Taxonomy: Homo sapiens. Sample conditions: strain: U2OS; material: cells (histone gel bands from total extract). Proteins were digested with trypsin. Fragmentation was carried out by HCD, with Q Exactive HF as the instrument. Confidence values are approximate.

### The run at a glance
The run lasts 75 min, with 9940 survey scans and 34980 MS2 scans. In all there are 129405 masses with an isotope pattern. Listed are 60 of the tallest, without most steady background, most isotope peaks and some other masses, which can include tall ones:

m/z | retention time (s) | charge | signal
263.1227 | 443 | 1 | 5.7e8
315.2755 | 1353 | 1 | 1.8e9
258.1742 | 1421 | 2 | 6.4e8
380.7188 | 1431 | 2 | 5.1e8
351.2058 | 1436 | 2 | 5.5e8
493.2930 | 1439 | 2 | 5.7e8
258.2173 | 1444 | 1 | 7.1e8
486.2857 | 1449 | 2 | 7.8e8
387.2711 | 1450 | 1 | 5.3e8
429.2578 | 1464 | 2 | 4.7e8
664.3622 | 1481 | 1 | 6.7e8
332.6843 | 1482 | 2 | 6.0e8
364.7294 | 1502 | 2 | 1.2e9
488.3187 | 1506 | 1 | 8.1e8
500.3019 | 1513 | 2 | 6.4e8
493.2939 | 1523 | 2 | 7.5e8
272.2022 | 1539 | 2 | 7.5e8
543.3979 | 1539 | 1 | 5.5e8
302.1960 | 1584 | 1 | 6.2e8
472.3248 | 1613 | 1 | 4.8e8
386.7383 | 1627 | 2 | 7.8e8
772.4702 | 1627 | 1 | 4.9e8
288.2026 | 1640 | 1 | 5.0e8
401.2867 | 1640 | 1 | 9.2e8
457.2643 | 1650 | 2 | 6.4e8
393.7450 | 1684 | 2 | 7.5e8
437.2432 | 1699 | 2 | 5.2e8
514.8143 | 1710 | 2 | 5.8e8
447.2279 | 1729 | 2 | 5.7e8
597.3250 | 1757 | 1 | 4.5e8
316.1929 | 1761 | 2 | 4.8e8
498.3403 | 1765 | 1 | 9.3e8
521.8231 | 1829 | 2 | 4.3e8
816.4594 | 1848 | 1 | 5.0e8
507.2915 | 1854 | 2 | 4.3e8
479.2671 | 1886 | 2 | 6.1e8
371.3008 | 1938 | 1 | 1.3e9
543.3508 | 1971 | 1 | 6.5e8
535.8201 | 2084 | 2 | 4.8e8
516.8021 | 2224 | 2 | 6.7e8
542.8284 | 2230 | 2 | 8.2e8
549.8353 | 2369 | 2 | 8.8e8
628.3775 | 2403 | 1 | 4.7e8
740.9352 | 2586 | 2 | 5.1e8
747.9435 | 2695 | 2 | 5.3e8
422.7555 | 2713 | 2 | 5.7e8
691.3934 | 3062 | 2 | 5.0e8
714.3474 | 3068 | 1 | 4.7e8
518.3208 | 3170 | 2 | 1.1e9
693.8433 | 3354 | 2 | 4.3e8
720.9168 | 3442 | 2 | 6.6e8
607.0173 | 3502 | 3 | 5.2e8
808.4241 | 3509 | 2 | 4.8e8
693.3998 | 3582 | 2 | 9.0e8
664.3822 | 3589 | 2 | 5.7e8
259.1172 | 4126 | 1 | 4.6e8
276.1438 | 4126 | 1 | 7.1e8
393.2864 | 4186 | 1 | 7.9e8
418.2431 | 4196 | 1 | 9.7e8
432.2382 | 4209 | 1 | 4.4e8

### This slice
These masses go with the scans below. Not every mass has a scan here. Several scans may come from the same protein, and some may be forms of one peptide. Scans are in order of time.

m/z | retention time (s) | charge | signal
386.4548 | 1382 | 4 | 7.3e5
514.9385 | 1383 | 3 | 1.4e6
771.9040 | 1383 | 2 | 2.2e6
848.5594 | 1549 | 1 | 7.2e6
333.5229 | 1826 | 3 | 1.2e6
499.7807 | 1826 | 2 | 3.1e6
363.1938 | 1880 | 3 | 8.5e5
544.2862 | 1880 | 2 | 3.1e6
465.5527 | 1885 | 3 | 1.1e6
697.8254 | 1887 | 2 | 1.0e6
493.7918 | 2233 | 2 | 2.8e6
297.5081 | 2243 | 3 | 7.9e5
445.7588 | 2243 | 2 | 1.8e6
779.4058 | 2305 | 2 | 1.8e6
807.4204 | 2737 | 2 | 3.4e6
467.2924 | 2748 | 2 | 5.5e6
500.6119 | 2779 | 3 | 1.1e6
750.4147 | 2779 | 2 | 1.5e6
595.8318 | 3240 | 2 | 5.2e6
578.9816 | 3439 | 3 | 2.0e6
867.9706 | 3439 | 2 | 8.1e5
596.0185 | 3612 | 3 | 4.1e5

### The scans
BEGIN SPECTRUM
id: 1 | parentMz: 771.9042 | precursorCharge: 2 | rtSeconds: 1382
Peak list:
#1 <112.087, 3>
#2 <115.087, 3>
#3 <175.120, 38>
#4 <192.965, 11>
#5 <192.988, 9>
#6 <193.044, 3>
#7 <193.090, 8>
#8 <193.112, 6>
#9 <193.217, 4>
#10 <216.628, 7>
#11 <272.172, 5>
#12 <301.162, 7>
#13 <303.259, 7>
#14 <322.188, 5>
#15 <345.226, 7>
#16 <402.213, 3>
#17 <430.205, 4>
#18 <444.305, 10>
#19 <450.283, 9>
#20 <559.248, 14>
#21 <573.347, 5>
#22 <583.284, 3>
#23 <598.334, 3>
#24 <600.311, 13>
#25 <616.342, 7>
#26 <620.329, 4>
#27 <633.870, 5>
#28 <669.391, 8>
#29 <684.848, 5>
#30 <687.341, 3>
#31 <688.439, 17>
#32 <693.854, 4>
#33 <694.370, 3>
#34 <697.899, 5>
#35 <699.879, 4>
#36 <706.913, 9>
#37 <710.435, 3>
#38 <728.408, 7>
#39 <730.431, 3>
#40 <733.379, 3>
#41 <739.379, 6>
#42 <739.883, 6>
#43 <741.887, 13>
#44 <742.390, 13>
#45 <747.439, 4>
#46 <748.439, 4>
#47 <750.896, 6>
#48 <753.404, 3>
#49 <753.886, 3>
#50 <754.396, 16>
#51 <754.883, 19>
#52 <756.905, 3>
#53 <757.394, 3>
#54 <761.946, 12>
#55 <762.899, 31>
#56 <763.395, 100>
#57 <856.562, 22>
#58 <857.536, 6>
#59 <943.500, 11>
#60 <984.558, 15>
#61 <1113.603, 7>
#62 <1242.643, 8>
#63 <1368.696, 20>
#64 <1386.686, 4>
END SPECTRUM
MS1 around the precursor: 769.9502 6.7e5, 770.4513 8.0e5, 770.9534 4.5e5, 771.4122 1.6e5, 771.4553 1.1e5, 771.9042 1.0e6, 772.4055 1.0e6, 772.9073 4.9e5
Matches:
* GSREEKQKPQAER | almost certain
Source protein: Elongation factor 1-gamma (EEF1G, P26641)
Identified fragments: immonium R-NH3 (112.087); y1 (175.120); b3 (301.162); a4 (402.213); b4 (430.205); b5 (559.248); y5-NH3 (583.284); y5 (600.311); b11(2+) (620.329); b12(2+) (684.848); b6 (687.341); y11(2+) (699.879); y6 (728.408); parent-H2O(2+) (762.899); parent-NH3(2+) (763.395); b8 (943.500); y8 (984.558); y9 (1113.603); y10 (1242.643); b12 (1368.696)

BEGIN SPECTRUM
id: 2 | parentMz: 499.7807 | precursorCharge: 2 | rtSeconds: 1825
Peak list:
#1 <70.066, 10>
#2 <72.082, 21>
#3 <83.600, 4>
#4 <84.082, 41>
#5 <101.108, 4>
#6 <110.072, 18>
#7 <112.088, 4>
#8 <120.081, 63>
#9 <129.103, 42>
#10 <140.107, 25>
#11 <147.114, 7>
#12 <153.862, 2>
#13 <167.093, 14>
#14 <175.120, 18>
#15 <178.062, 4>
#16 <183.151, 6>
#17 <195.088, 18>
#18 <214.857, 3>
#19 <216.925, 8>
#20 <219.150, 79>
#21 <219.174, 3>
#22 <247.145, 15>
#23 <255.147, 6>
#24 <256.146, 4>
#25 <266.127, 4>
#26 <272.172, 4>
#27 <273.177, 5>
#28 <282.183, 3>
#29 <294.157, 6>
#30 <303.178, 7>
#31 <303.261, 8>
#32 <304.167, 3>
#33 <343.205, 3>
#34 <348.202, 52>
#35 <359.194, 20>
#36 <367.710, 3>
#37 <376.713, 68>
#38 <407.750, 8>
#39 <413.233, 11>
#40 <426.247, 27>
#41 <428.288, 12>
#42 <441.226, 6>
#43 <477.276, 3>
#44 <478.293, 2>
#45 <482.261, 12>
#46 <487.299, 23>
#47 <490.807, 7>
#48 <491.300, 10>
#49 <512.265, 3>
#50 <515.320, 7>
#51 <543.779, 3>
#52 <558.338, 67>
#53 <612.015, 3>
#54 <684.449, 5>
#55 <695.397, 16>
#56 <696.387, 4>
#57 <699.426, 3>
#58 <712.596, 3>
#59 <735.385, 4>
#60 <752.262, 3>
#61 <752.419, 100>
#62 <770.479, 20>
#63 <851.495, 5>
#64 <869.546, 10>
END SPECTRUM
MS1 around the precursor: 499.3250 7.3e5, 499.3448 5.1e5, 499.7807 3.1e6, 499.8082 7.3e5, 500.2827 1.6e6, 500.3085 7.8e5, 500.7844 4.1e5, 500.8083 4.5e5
Matches:
* FVGHAK[Propionyl]QR | highly likely
Source protein: CCA tRNA nucleotidyltransferase 1, mitochondrial (TRNT1, Q96Q11)
Identified fragments: immonium V (72.082); immonium H (110.072); immonium R-NH3 (112.088); immonium F (120.081); int GH-CO (167.093); y1 (175.120); int GH (195.088); a2 (219.150); b2 (247.145); int GHA (266.127); int VGH (294.157); y2 (303.178); b3 (304.167); y5(2+) (348.202); y6(2+) (376.713); a4 (413.233); y7(2+) (426.247); b4 (441.226); y3 (487.299); b5 (512.265); y4 (558.338); y5 (695.397); b6 (696.387); y6-NH3 (735.385); y6 (752.419); y7 (851.495)

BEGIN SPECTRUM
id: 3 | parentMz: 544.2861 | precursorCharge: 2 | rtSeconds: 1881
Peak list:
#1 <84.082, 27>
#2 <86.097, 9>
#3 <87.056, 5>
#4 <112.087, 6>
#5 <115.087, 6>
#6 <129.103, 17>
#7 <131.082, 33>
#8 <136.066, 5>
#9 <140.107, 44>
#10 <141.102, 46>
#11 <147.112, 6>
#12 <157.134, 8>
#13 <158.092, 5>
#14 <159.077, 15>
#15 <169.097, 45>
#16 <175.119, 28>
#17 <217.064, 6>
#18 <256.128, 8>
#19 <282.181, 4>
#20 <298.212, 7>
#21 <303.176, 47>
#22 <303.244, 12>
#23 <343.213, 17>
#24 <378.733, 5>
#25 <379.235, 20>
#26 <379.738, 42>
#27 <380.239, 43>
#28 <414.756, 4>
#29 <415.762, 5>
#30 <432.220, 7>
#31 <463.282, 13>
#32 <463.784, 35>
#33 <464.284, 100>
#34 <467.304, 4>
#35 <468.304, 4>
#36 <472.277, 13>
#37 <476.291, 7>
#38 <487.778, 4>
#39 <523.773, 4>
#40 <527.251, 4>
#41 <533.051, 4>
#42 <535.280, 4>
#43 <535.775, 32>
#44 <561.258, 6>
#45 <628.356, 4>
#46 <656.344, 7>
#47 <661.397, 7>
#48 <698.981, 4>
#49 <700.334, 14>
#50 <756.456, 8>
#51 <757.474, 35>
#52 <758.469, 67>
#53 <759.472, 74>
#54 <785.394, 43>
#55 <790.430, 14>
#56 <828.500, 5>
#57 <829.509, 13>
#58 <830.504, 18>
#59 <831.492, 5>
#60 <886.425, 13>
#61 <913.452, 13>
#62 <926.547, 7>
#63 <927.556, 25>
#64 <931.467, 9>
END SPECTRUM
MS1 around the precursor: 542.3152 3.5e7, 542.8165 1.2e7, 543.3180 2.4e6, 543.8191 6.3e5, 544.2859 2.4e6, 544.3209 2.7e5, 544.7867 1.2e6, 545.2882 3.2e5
Matches:
* K[Propionyl]WREEQR | highly likely
Source protein: Clathrin light chain B (CLTB, P09497) (or a close relative)
Identified fragments: immonium R-NH3 (112.087); a1 (157.134); y1-NH3 (158.092); y1 (175.119); y2 (303.176); a2 (343.213); y3 (432.220); parent-H2O(2+) (535.280); parent-NH3(2+) (535.775); y4 (561.258); a4 (628.356); b4 (656.344); y5-NH3 (700.334); b5 (785.394); y6-NH3 (886.425); b6 (913.452)

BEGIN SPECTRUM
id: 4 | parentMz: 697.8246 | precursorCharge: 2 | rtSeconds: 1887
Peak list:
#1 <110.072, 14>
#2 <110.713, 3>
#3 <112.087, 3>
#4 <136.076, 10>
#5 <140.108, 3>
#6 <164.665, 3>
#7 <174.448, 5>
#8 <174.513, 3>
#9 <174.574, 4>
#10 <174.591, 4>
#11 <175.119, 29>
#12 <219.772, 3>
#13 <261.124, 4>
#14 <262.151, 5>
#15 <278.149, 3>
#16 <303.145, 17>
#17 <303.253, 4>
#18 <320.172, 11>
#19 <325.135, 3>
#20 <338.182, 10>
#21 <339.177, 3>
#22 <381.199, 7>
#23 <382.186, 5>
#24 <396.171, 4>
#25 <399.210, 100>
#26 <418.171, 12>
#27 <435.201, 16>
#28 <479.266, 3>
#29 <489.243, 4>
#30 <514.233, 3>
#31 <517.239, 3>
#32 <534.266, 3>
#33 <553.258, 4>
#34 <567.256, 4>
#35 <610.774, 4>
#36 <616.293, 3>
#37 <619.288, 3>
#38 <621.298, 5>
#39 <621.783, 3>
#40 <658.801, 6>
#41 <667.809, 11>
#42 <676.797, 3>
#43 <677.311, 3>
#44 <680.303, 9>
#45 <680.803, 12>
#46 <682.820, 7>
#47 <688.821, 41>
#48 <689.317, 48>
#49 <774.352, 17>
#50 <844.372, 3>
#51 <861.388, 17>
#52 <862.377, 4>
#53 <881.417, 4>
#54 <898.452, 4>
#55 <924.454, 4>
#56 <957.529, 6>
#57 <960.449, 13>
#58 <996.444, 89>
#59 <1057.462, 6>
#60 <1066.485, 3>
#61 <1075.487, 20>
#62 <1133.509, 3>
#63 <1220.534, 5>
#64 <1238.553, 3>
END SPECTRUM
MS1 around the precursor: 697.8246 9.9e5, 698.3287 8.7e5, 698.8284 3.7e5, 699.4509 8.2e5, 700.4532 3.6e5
Matches:
* YRDVSPYDHSR | almost certain
Source protein: Tyrosine-protein phosphatase non-receptor type 2 (PTPN2, P17706)
Identified fragments: immonium H (110.072); immonium R-NH3 (112.087); immonium Y (136.076); y1 (175.119); int PY (261.124); y2 (262.151); b2-NH3 (303.145); b2 (320.172); y3-H2O (381.199); y3-NH3 (382.186); y3 (399.210); b3-NH3 (418.171); b3 (435.201); y4 (514.233); b4-NH3 (517.239); b4 (534.266); b9(2+) (567.256); b10(2+) (610.774); y10(2+) (616.293); b5 (621.298); y5 (677.311); parent-H2O(2+) (688.821); parent-NH3(2+) (689.317); y6 (774.352); y7-NH3 (844.372); y7 (861.388); b7 (881.417); y8 (960.449); b8 (996.444); y9-H2O (1057.462); y9 (1075.487); b9 (1133.509); b10 (1220.534)

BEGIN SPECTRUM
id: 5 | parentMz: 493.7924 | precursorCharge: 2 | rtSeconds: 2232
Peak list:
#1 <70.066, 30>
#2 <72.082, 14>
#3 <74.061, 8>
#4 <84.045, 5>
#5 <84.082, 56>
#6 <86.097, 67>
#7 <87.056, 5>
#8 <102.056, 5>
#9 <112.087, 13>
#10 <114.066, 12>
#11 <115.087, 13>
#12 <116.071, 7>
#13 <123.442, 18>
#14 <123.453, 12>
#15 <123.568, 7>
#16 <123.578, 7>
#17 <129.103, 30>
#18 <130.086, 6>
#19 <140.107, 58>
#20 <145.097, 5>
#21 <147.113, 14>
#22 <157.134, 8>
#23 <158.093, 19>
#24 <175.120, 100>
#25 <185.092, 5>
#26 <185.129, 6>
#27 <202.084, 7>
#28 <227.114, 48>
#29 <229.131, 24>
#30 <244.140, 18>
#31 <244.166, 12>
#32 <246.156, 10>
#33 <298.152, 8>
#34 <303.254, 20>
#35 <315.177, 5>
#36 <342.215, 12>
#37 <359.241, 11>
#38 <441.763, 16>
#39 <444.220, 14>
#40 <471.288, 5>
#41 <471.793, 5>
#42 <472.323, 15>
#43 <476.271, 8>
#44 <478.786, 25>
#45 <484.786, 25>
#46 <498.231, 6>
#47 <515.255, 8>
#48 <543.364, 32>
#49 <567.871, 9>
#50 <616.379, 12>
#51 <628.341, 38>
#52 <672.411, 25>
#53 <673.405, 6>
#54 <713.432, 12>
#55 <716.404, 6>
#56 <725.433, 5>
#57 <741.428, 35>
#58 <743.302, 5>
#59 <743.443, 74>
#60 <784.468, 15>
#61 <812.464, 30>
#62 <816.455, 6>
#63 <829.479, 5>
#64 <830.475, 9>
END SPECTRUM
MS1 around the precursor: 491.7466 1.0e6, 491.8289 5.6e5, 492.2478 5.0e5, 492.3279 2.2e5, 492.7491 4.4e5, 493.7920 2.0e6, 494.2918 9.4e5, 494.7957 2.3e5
Matches:
* SRAEALLAR | almost certain
Source protein: Leukocyte receptor cluster member 1 (LENG1, Q96BZ8)
Identified fragments: immonium E-H2O (84.045); immonium L/I (86.097); immonium E (102.056); immonium R-NH3 (112.087); int AL-CO (157.134); y1-NH3 (158.093); y1 (175.120); int AL (185.129); b2-NH3 (227.114); y2-NH3 (229.131); b2 (244.140); y2 (246.156); b3-NH3 (298.152); b3 (315.177); y3-NH3 (342.215); y3 (359.241); y8-NH3(2+) (441.763); b4 (444.220); y4 (472.323); parent-H2O(2+) (484.786); b5-NH3 (498.231); b5 (515.255); y5 (543.364); b6 (628.341); y6 (672.411); a7 (713.432); y7-H2O (725.433); b7 (741.428); y7 (743.443); a8 (784.468); b8 (812.464)

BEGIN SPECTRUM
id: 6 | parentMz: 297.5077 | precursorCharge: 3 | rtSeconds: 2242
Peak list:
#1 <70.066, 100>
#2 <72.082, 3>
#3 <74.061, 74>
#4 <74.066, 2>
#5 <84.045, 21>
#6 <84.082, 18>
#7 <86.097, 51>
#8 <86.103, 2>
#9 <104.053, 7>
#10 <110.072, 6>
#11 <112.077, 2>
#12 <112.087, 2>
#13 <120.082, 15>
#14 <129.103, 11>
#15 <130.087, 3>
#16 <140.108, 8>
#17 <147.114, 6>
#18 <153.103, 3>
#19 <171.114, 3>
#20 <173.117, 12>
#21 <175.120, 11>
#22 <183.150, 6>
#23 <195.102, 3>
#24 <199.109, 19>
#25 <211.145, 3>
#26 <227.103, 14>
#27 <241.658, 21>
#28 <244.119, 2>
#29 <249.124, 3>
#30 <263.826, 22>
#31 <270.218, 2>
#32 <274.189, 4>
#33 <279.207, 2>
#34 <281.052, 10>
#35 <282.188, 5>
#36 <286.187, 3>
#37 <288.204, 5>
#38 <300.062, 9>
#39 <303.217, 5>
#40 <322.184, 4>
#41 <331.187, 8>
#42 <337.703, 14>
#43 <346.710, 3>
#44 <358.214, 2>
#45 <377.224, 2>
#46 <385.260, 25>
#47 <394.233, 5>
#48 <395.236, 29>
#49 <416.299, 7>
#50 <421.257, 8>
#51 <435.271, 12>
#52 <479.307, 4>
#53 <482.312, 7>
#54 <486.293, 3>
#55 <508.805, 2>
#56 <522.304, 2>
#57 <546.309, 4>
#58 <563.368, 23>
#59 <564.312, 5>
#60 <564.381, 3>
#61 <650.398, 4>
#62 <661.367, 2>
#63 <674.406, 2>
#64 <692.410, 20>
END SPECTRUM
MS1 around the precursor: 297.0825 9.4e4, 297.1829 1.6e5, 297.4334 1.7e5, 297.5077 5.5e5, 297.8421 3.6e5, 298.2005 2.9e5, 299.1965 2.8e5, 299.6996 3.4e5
Matches:
* TPEFLRK | almost certain
Source protein: Elongation factor 1-gamma (EEF1G, P26641)
Identified fragments: immonium P (70.066); y1(2+) (74.061); immonium E-H2O (84.045); immonium K-NH3 (84.082); immonium L/I (86.097); immonium R-NH3 (112.087); immonium F (120.082); y1-H2O (129.103); y1-NH3 (130.087); y1 (147.114); a2 (171.114); b2 (199.109); int PE (227.103); y6(3+) (263.826); y4(2+) (282.188); y2-NH3 (286.187); y2 (303.217); y5-H2O(2+) (337.703); y5(2+) (346.710); y6(2+) (395.236); y3 (416.299); int EFLR (546.309); y4 (563.368); y5-H2O (674.406); y5 (692.410)

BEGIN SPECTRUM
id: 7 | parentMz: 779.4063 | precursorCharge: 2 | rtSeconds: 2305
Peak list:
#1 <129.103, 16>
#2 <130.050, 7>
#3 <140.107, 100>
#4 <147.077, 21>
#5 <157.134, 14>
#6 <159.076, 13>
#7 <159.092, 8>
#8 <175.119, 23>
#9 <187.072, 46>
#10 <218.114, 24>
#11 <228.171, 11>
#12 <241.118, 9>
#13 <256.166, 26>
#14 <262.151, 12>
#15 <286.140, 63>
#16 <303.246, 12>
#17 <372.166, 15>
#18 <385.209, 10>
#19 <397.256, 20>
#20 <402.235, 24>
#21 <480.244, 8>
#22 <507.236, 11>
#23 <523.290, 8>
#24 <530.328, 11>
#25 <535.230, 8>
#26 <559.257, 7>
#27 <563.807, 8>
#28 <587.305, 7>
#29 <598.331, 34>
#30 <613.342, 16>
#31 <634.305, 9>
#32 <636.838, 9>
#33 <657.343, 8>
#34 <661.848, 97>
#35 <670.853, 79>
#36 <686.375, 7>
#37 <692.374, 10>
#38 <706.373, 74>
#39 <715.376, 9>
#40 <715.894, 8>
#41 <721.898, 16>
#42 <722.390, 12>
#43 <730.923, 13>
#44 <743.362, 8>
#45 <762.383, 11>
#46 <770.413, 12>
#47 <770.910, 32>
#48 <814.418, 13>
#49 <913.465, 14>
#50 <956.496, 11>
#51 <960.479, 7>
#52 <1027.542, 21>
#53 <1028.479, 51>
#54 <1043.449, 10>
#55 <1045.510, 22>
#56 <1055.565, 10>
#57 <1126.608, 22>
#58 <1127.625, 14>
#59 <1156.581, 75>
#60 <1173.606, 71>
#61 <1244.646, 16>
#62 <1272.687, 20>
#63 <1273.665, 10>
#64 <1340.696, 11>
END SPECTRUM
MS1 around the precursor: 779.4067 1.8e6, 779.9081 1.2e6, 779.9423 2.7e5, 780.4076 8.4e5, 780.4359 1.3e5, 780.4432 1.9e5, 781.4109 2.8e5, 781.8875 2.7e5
Matches:
* DAVVGRPSMDKK[Propionyl]AQ | highly likely
Source protein: Atlastin-3 (ATL3, Q6DD88)
Identified fragments: y1-NH3 (130.050); y1 (147.077); a2 (159.076); b2 (187.072); y2 (218.114); int K[Propionyl]A-CO (228.171); int K[Propionyl]A (256.166); b3 (286.140); b4 (385.209); y3 (402.235); y4 (530.328); int PSMDK (559.257); y10(2+) (587.305); b6 (598.331); y11(2+) (636.838); b12-H2O(2+) (661.848); b12(2+) (670.853); y12(2+) (686.375); b13(2+) (706.373); y13(2+) (721.898); b9 (913.465); y8 (960.479); b10 (1028.479); b11 (1156.581); y10 (1173.606); b12 (1340.696)

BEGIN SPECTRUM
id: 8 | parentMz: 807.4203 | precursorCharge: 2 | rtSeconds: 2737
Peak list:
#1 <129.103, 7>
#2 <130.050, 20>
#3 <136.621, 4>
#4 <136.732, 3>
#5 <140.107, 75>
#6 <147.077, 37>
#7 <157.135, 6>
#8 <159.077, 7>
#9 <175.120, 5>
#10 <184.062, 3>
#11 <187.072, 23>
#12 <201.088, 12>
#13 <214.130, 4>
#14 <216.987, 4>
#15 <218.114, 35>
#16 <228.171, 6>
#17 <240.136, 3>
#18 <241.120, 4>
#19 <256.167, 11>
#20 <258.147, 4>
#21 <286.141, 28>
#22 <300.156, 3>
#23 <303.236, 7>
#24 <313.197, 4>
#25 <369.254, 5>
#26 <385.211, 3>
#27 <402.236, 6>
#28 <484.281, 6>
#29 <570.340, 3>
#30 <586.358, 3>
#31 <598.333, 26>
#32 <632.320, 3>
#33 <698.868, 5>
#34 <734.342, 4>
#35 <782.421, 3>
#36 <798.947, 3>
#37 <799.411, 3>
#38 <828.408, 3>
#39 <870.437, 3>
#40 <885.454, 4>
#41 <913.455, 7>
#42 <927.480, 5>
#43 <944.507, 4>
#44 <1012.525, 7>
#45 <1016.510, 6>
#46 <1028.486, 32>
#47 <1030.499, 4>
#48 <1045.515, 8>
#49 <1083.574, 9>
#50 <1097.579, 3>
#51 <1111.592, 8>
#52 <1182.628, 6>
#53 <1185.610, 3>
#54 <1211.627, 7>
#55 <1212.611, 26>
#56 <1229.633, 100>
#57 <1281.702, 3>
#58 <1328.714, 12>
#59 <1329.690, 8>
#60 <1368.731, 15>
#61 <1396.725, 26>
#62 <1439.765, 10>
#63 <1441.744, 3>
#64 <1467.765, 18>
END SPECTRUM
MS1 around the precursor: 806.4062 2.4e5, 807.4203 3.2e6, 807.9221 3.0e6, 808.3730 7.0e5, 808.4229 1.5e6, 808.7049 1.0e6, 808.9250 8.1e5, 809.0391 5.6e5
Relative to scan 7, this peptide measures about 56.03 Da heavier. Shared peaks include scan 7's b3, b4, b6, b9, b10, y1, y2 and y3. Shifted by that mass, divided by the ion's charge: that scan's b11 to 1212.611, b12 to 1396.725, b12(2+) to 698.868, y4 to 586.358, y8 to 1016.510.
Matches:
* DAVVGRPSMDK[Propionyl]K[Propionyl]AQ | highly likely
Source protein: Atlastin-3 (ATL3, Q6DD88)
Identified fragments: y1-NH3 (130.050); y1 (147.077); a2 (159.077); b2 (187.072); y2-NH3 (201.088); int GR (214.130); y2 (218.114); int K[Propionyl]A-CO (228.171); int K[Propionyl]A (256.167); a3 (258.147); b3 (286.141); int DK[Propionyl] (300.156); int VGR (313.197); int K[Propionyl]K[Propionyl] (369.254); b4 (385.211); y3 (402.236); int DK[Propionyl]K[Propionyl] (484.281); a6 (570.340); y4 (586.358); b6 (598.333); b12(2+) (698.868); b8 (782.421); b9 (913.455); y8 (1016.510); b10 (1028.486); y10-H2O (1211.627); b11 (1212.611); y10 (1229.633); y11 (1328.714); a12 (1368.731); b12 (1396.725); a13 (1439.765); b13 (1467.765)

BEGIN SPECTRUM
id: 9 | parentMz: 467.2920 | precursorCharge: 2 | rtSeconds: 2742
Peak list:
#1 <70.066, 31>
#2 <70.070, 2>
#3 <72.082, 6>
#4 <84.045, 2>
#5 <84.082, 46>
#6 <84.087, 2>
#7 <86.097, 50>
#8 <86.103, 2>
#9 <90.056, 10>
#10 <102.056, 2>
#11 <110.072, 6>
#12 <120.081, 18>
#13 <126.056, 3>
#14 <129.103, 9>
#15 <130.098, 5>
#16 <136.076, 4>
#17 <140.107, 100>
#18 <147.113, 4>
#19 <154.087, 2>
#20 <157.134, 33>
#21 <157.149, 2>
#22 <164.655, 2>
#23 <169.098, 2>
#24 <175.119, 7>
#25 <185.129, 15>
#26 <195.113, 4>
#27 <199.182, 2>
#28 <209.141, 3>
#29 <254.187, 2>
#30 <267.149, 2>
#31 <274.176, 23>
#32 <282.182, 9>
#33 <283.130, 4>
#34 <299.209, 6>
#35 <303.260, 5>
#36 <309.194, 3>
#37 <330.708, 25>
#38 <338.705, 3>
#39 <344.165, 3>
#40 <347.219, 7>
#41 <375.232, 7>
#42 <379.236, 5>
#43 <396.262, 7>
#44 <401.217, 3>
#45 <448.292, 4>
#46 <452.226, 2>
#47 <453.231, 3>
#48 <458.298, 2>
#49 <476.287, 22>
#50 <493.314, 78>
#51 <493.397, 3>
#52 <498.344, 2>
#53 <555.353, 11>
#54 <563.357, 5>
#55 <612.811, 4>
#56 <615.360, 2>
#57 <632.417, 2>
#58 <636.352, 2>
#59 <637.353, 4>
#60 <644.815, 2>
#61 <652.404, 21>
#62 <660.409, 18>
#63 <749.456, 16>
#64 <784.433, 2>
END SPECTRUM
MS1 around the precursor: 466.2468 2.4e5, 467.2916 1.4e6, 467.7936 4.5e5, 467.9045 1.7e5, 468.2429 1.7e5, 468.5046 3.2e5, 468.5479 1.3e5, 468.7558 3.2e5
Matches:
* LAPPPK[Propionyl]K[Propionyl]A | highly likely
Source protein: Astrocytic phosphoprotein PEA-15 (PEA15, Q15121)
Identified fragments: immonium P (70.066); immonium L/I (86.097); y1 (90.056); a2 (157.134); int AP (169.098); b2 (185.129); int PP (195.113); a3 (254.187); y2 (274.176); b3 (282.182); b6(2+) (330.708); y6(2+) (375.232); b4 (379.236); a5 (448.292); y3 (458.298); b5 (476.287); y4 (555.353); int PPK[Propionyl]K[Propionyl] (563.357); a6 (632.417); y5 (652.404); b6 (660.409); y6 (749.456)

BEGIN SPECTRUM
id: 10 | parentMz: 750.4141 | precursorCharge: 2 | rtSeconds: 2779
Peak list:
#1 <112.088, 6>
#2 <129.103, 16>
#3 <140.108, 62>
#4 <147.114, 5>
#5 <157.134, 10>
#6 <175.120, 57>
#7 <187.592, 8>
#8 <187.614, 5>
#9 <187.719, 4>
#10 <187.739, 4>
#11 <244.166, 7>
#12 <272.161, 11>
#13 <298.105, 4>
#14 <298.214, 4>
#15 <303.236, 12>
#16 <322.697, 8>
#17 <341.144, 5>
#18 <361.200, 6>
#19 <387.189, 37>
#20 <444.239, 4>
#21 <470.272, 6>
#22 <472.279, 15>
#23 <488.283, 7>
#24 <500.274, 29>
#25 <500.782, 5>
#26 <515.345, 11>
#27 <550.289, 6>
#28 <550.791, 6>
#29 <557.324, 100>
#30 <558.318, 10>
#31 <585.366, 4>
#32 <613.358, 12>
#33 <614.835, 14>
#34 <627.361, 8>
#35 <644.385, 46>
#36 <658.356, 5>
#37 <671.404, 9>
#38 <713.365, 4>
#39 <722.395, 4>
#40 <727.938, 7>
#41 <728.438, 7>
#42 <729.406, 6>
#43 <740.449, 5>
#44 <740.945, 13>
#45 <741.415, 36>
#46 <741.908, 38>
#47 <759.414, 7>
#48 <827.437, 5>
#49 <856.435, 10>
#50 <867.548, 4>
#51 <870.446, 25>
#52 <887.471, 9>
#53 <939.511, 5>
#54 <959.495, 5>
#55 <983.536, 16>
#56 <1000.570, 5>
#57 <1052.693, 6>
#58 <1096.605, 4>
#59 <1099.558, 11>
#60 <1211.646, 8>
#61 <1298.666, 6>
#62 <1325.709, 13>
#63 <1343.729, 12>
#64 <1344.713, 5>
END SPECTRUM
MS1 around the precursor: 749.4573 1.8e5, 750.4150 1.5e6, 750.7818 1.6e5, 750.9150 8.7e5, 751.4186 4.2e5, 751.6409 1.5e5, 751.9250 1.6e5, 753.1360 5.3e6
Matches:
* K[Propionyl]SDLIQDEALRR | highly likely
Source protein: E3 SUMO-protein ligase NSE2 (NSMCE2, Q96MF7)
Identified fragments: immonium R-NH3 (112.088); a1 (157.134); y1 (175.120); a2 (244.166); b2 (272.161); b3 (387.189); y7(2+) (444.239); int EALR (470.272); a4 (472.279); b4 (500.274); y8(2+) (500.782); y4 (515.345); y9(2+) (557.324); a5 (585.366); b5 (613.358); y10(2+) (614.835); y5-NH3 (627.361); y5 (644.385); y11(2+) (658.356); b6 (741.415); parent-NH3(2+) (741.908); y6 (759.414); b7 (856.435); y7-NH3 (870.446); y7 (887.471); y8-NH3 (983.536); y9-NH3 (1096.605); y10-NH3 (1211.646); y11-NH3 (1298.666); b11 (1325.709)

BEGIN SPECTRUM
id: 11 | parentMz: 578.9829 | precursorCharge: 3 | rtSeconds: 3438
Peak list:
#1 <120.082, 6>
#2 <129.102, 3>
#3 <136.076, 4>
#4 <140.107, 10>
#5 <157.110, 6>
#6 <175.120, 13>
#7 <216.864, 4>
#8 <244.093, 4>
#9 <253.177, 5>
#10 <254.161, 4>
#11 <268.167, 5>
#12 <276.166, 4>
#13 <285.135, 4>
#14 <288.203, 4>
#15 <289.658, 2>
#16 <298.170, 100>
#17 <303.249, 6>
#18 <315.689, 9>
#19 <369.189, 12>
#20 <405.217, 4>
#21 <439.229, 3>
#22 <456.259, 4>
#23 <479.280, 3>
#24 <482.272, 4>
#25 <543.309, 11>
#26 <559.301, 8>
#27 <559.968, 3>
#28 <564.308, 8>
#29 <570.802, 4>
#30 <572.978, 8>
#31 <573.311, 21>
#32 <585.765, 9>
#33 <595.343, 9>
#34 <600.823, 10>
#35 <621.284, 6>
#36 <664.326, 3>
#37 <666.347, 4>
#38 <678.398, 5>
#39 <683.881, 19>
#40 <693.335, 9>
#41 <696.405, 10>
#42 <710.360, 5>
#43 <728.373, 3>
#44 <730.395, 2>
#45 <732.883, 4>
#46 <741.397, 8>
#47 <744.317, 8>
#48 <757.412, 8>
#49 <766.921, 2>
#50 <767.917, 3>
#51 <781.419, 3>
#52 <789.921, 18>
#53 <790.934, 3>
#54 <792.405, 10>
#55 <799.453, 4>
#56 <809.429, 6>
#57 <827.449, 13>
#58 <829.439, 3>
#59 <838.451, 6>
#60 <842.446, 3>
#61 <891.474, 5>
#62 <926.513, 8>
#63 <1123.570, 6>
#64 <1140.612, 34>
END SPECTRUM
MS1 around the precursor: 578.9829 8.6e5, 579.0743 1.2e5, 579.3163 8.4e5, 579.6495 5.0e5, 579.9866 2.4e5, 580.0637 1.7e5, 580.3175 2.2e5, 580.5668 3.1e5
Matches:
* RPDLLTMVVDYRTR | almost certain
Source protein: Astrocytic phosphoprotein PEA-15 (PEA15, Q15121)
Identified fragments: immonium Y (136.076); y1-H2O (157.110); y1 (175.120); b2 (254.161); y2 (276.166); y4-NH3(2+) (289.658); y4(2+) (298.170); b3 (369.189); y6(2+) (405.217); y11(3+) (456.259); b4 (482.272); b10(2+) (570.802); parent-H2O(3+) (572.978); parent-NH3(3+) (573.311); b6-H2O (678.398); y11(2+) (683.881); y5-NH3 (693.335); b6 (696.405); y5 (710.360); b12(2+) (730.395); y12-NH3(2+) (732.883); y12(2+) (741.397); y13-NH3(2+) (781.419); y13(2+) (789.921); y6-NH3 (792.405); a7 (799.453); y6 (809.429); b7 (827.449); y7-NH3 (891.474); b8 (926.513); b10-NH3 (1123.570); b10 (1140.612)

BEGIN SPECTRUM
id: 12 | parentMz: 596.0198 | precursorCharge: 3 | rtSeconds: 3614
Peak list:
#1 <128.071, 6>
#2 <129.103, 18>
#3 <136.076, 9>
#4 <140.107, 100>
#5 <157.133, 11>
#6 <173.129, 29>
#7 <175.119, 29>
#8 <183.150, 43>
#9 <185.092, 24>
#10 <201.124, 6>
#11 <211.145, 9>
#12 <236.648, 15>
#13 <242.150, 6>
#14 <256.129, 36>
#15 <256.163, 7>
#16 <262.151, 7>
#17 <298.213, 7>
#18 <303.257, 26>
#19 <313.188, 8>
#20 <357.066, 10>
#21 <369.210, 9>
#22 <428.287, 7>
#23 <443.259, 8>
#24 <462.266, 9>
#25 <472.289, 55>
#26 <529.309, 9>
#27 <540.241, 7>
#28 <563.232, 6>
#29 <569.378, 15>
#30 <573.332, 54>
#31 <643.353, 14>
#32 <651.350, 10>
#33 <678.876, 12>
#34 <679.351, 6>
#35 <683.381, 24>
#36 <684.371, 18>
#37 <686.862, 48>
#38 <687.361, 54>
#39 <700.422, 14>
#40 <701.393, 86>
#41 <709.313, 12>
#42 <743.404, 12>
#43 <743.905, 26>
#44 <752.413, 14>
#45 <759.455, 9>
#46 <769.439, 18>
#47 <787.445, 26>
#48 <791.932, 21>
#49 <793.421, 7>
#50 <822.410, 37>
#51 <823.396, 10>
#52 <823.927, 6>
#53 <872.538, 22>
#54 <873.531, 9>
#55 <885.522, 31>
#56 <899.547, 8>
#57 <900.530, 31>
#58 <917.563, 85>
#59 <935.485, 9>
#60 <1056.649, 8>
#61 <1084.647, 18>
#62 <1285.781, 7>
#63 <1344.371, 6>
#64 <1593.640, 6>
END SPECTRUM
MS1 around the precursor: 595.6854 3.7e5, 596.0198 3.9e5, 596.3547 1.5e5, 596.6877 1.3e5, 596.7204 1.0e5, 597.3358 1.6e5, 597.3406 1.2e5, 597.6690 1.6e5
Matches:
* LRSVLMSLK[Propionyl]QTPLSR at M+1 | highly likely
Source protein: Clathrin light chain B (CLTB, P09497)
Identified fragments: y1 (175.119); y4(2+) (236.648); y2 (262.151); y7(2+) (443.259); y4 (472.289); b5 (569.378); y5 (573.332); b6-NH3 (683.381); y6-NH3 (684.371); b6 (700.422); y6 (701.393); a7 (759.455); b7-H2O (769.439); b7 (787.445); a8 (872.538); y7 (885.522); b8 (900.530); b9 (1084.647)

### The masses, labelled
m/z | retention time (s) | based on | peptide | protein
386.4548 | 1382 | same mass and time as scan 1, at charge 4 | GSREEKQKPQAER | EEF1G
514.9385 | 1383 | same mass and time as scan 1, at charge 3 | GSREEKQKPQAER | EEF1G
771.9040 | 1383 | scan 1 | GSREEKQKPQAER | EEF1G
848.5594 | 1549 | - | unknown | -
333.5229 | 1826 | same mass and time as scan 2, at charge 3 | FVGHAK[Propionyl]QR | TRNT1
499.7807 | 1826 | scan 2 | FVGHAK[Propionyl]QR | TRNT1
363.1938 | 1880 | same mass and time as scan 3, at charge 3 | K[Propionyl]WREEQR | CLTB (or a close relative)
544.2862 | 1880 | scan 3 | K[Propionyl]WREEQR | CLTB (or a close relative)
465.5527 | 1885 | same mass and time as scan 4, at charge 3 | YRDVSPYDHSR | PTPN2
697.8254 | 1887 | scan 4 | YRDVSPYDHSR | PTPN2
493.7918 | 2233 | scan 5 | SRAEALLAR | LENG1
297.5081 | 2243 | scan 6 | TPEFLRK | EEF1G
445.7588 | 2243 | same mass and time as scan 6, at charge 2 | TPEFLRK | EEF1G
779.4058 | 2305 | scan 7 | DAVVGRPSMDKK[Propionyl]AQ | ATL3
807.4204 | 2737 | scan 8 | DAVVGRPSMDK[Propionyl]K[Propionyl]AQ | ATL3
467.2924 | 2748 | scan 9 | LAPPPK[Propionyl]K[Propionyl]A | PEA15
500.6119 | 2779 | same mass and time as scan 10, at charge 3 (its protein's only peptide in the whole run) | K[Propionyl]SDLIQDEALRR | NSMCE2 (rests on one peptide)
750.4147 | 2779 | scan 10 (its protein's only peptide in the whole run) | K[Propionyl]SDLIQDEALRR | NSMCE2 (rests on one peptide)
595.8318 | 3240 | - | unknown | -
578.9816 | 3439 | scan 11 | RPDLLTMVVDYRTR | PEA15
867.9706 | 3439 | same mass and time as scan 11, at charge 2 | RPDLLTMVVDYRTR | PEA15
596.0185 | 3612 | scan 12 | LRSVLMSLK[Propionyl]QTPLSR at M+1 | CLTB

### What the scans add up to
- Scans 1 and 6: 2 peptides of Elongation factor 1-gamma (EEF1G, P26641). These scans cover residues 46-52 and 236-248 of its 437 residues.
- Scans 3 and 12: 2 peptides of Clathrin light chain B (CLTB, P09497). These scans cover residues 105-111 and 215-229 of its 229 residues. 1 of the peptides could also come from a close relative.
- Scans 9 and 11: 2 peptides of Astrocytic phosphoprotein PEA-15 (PEA15, Q15121). These scans cover residues 72-85 and 123-130 of its 130 residues.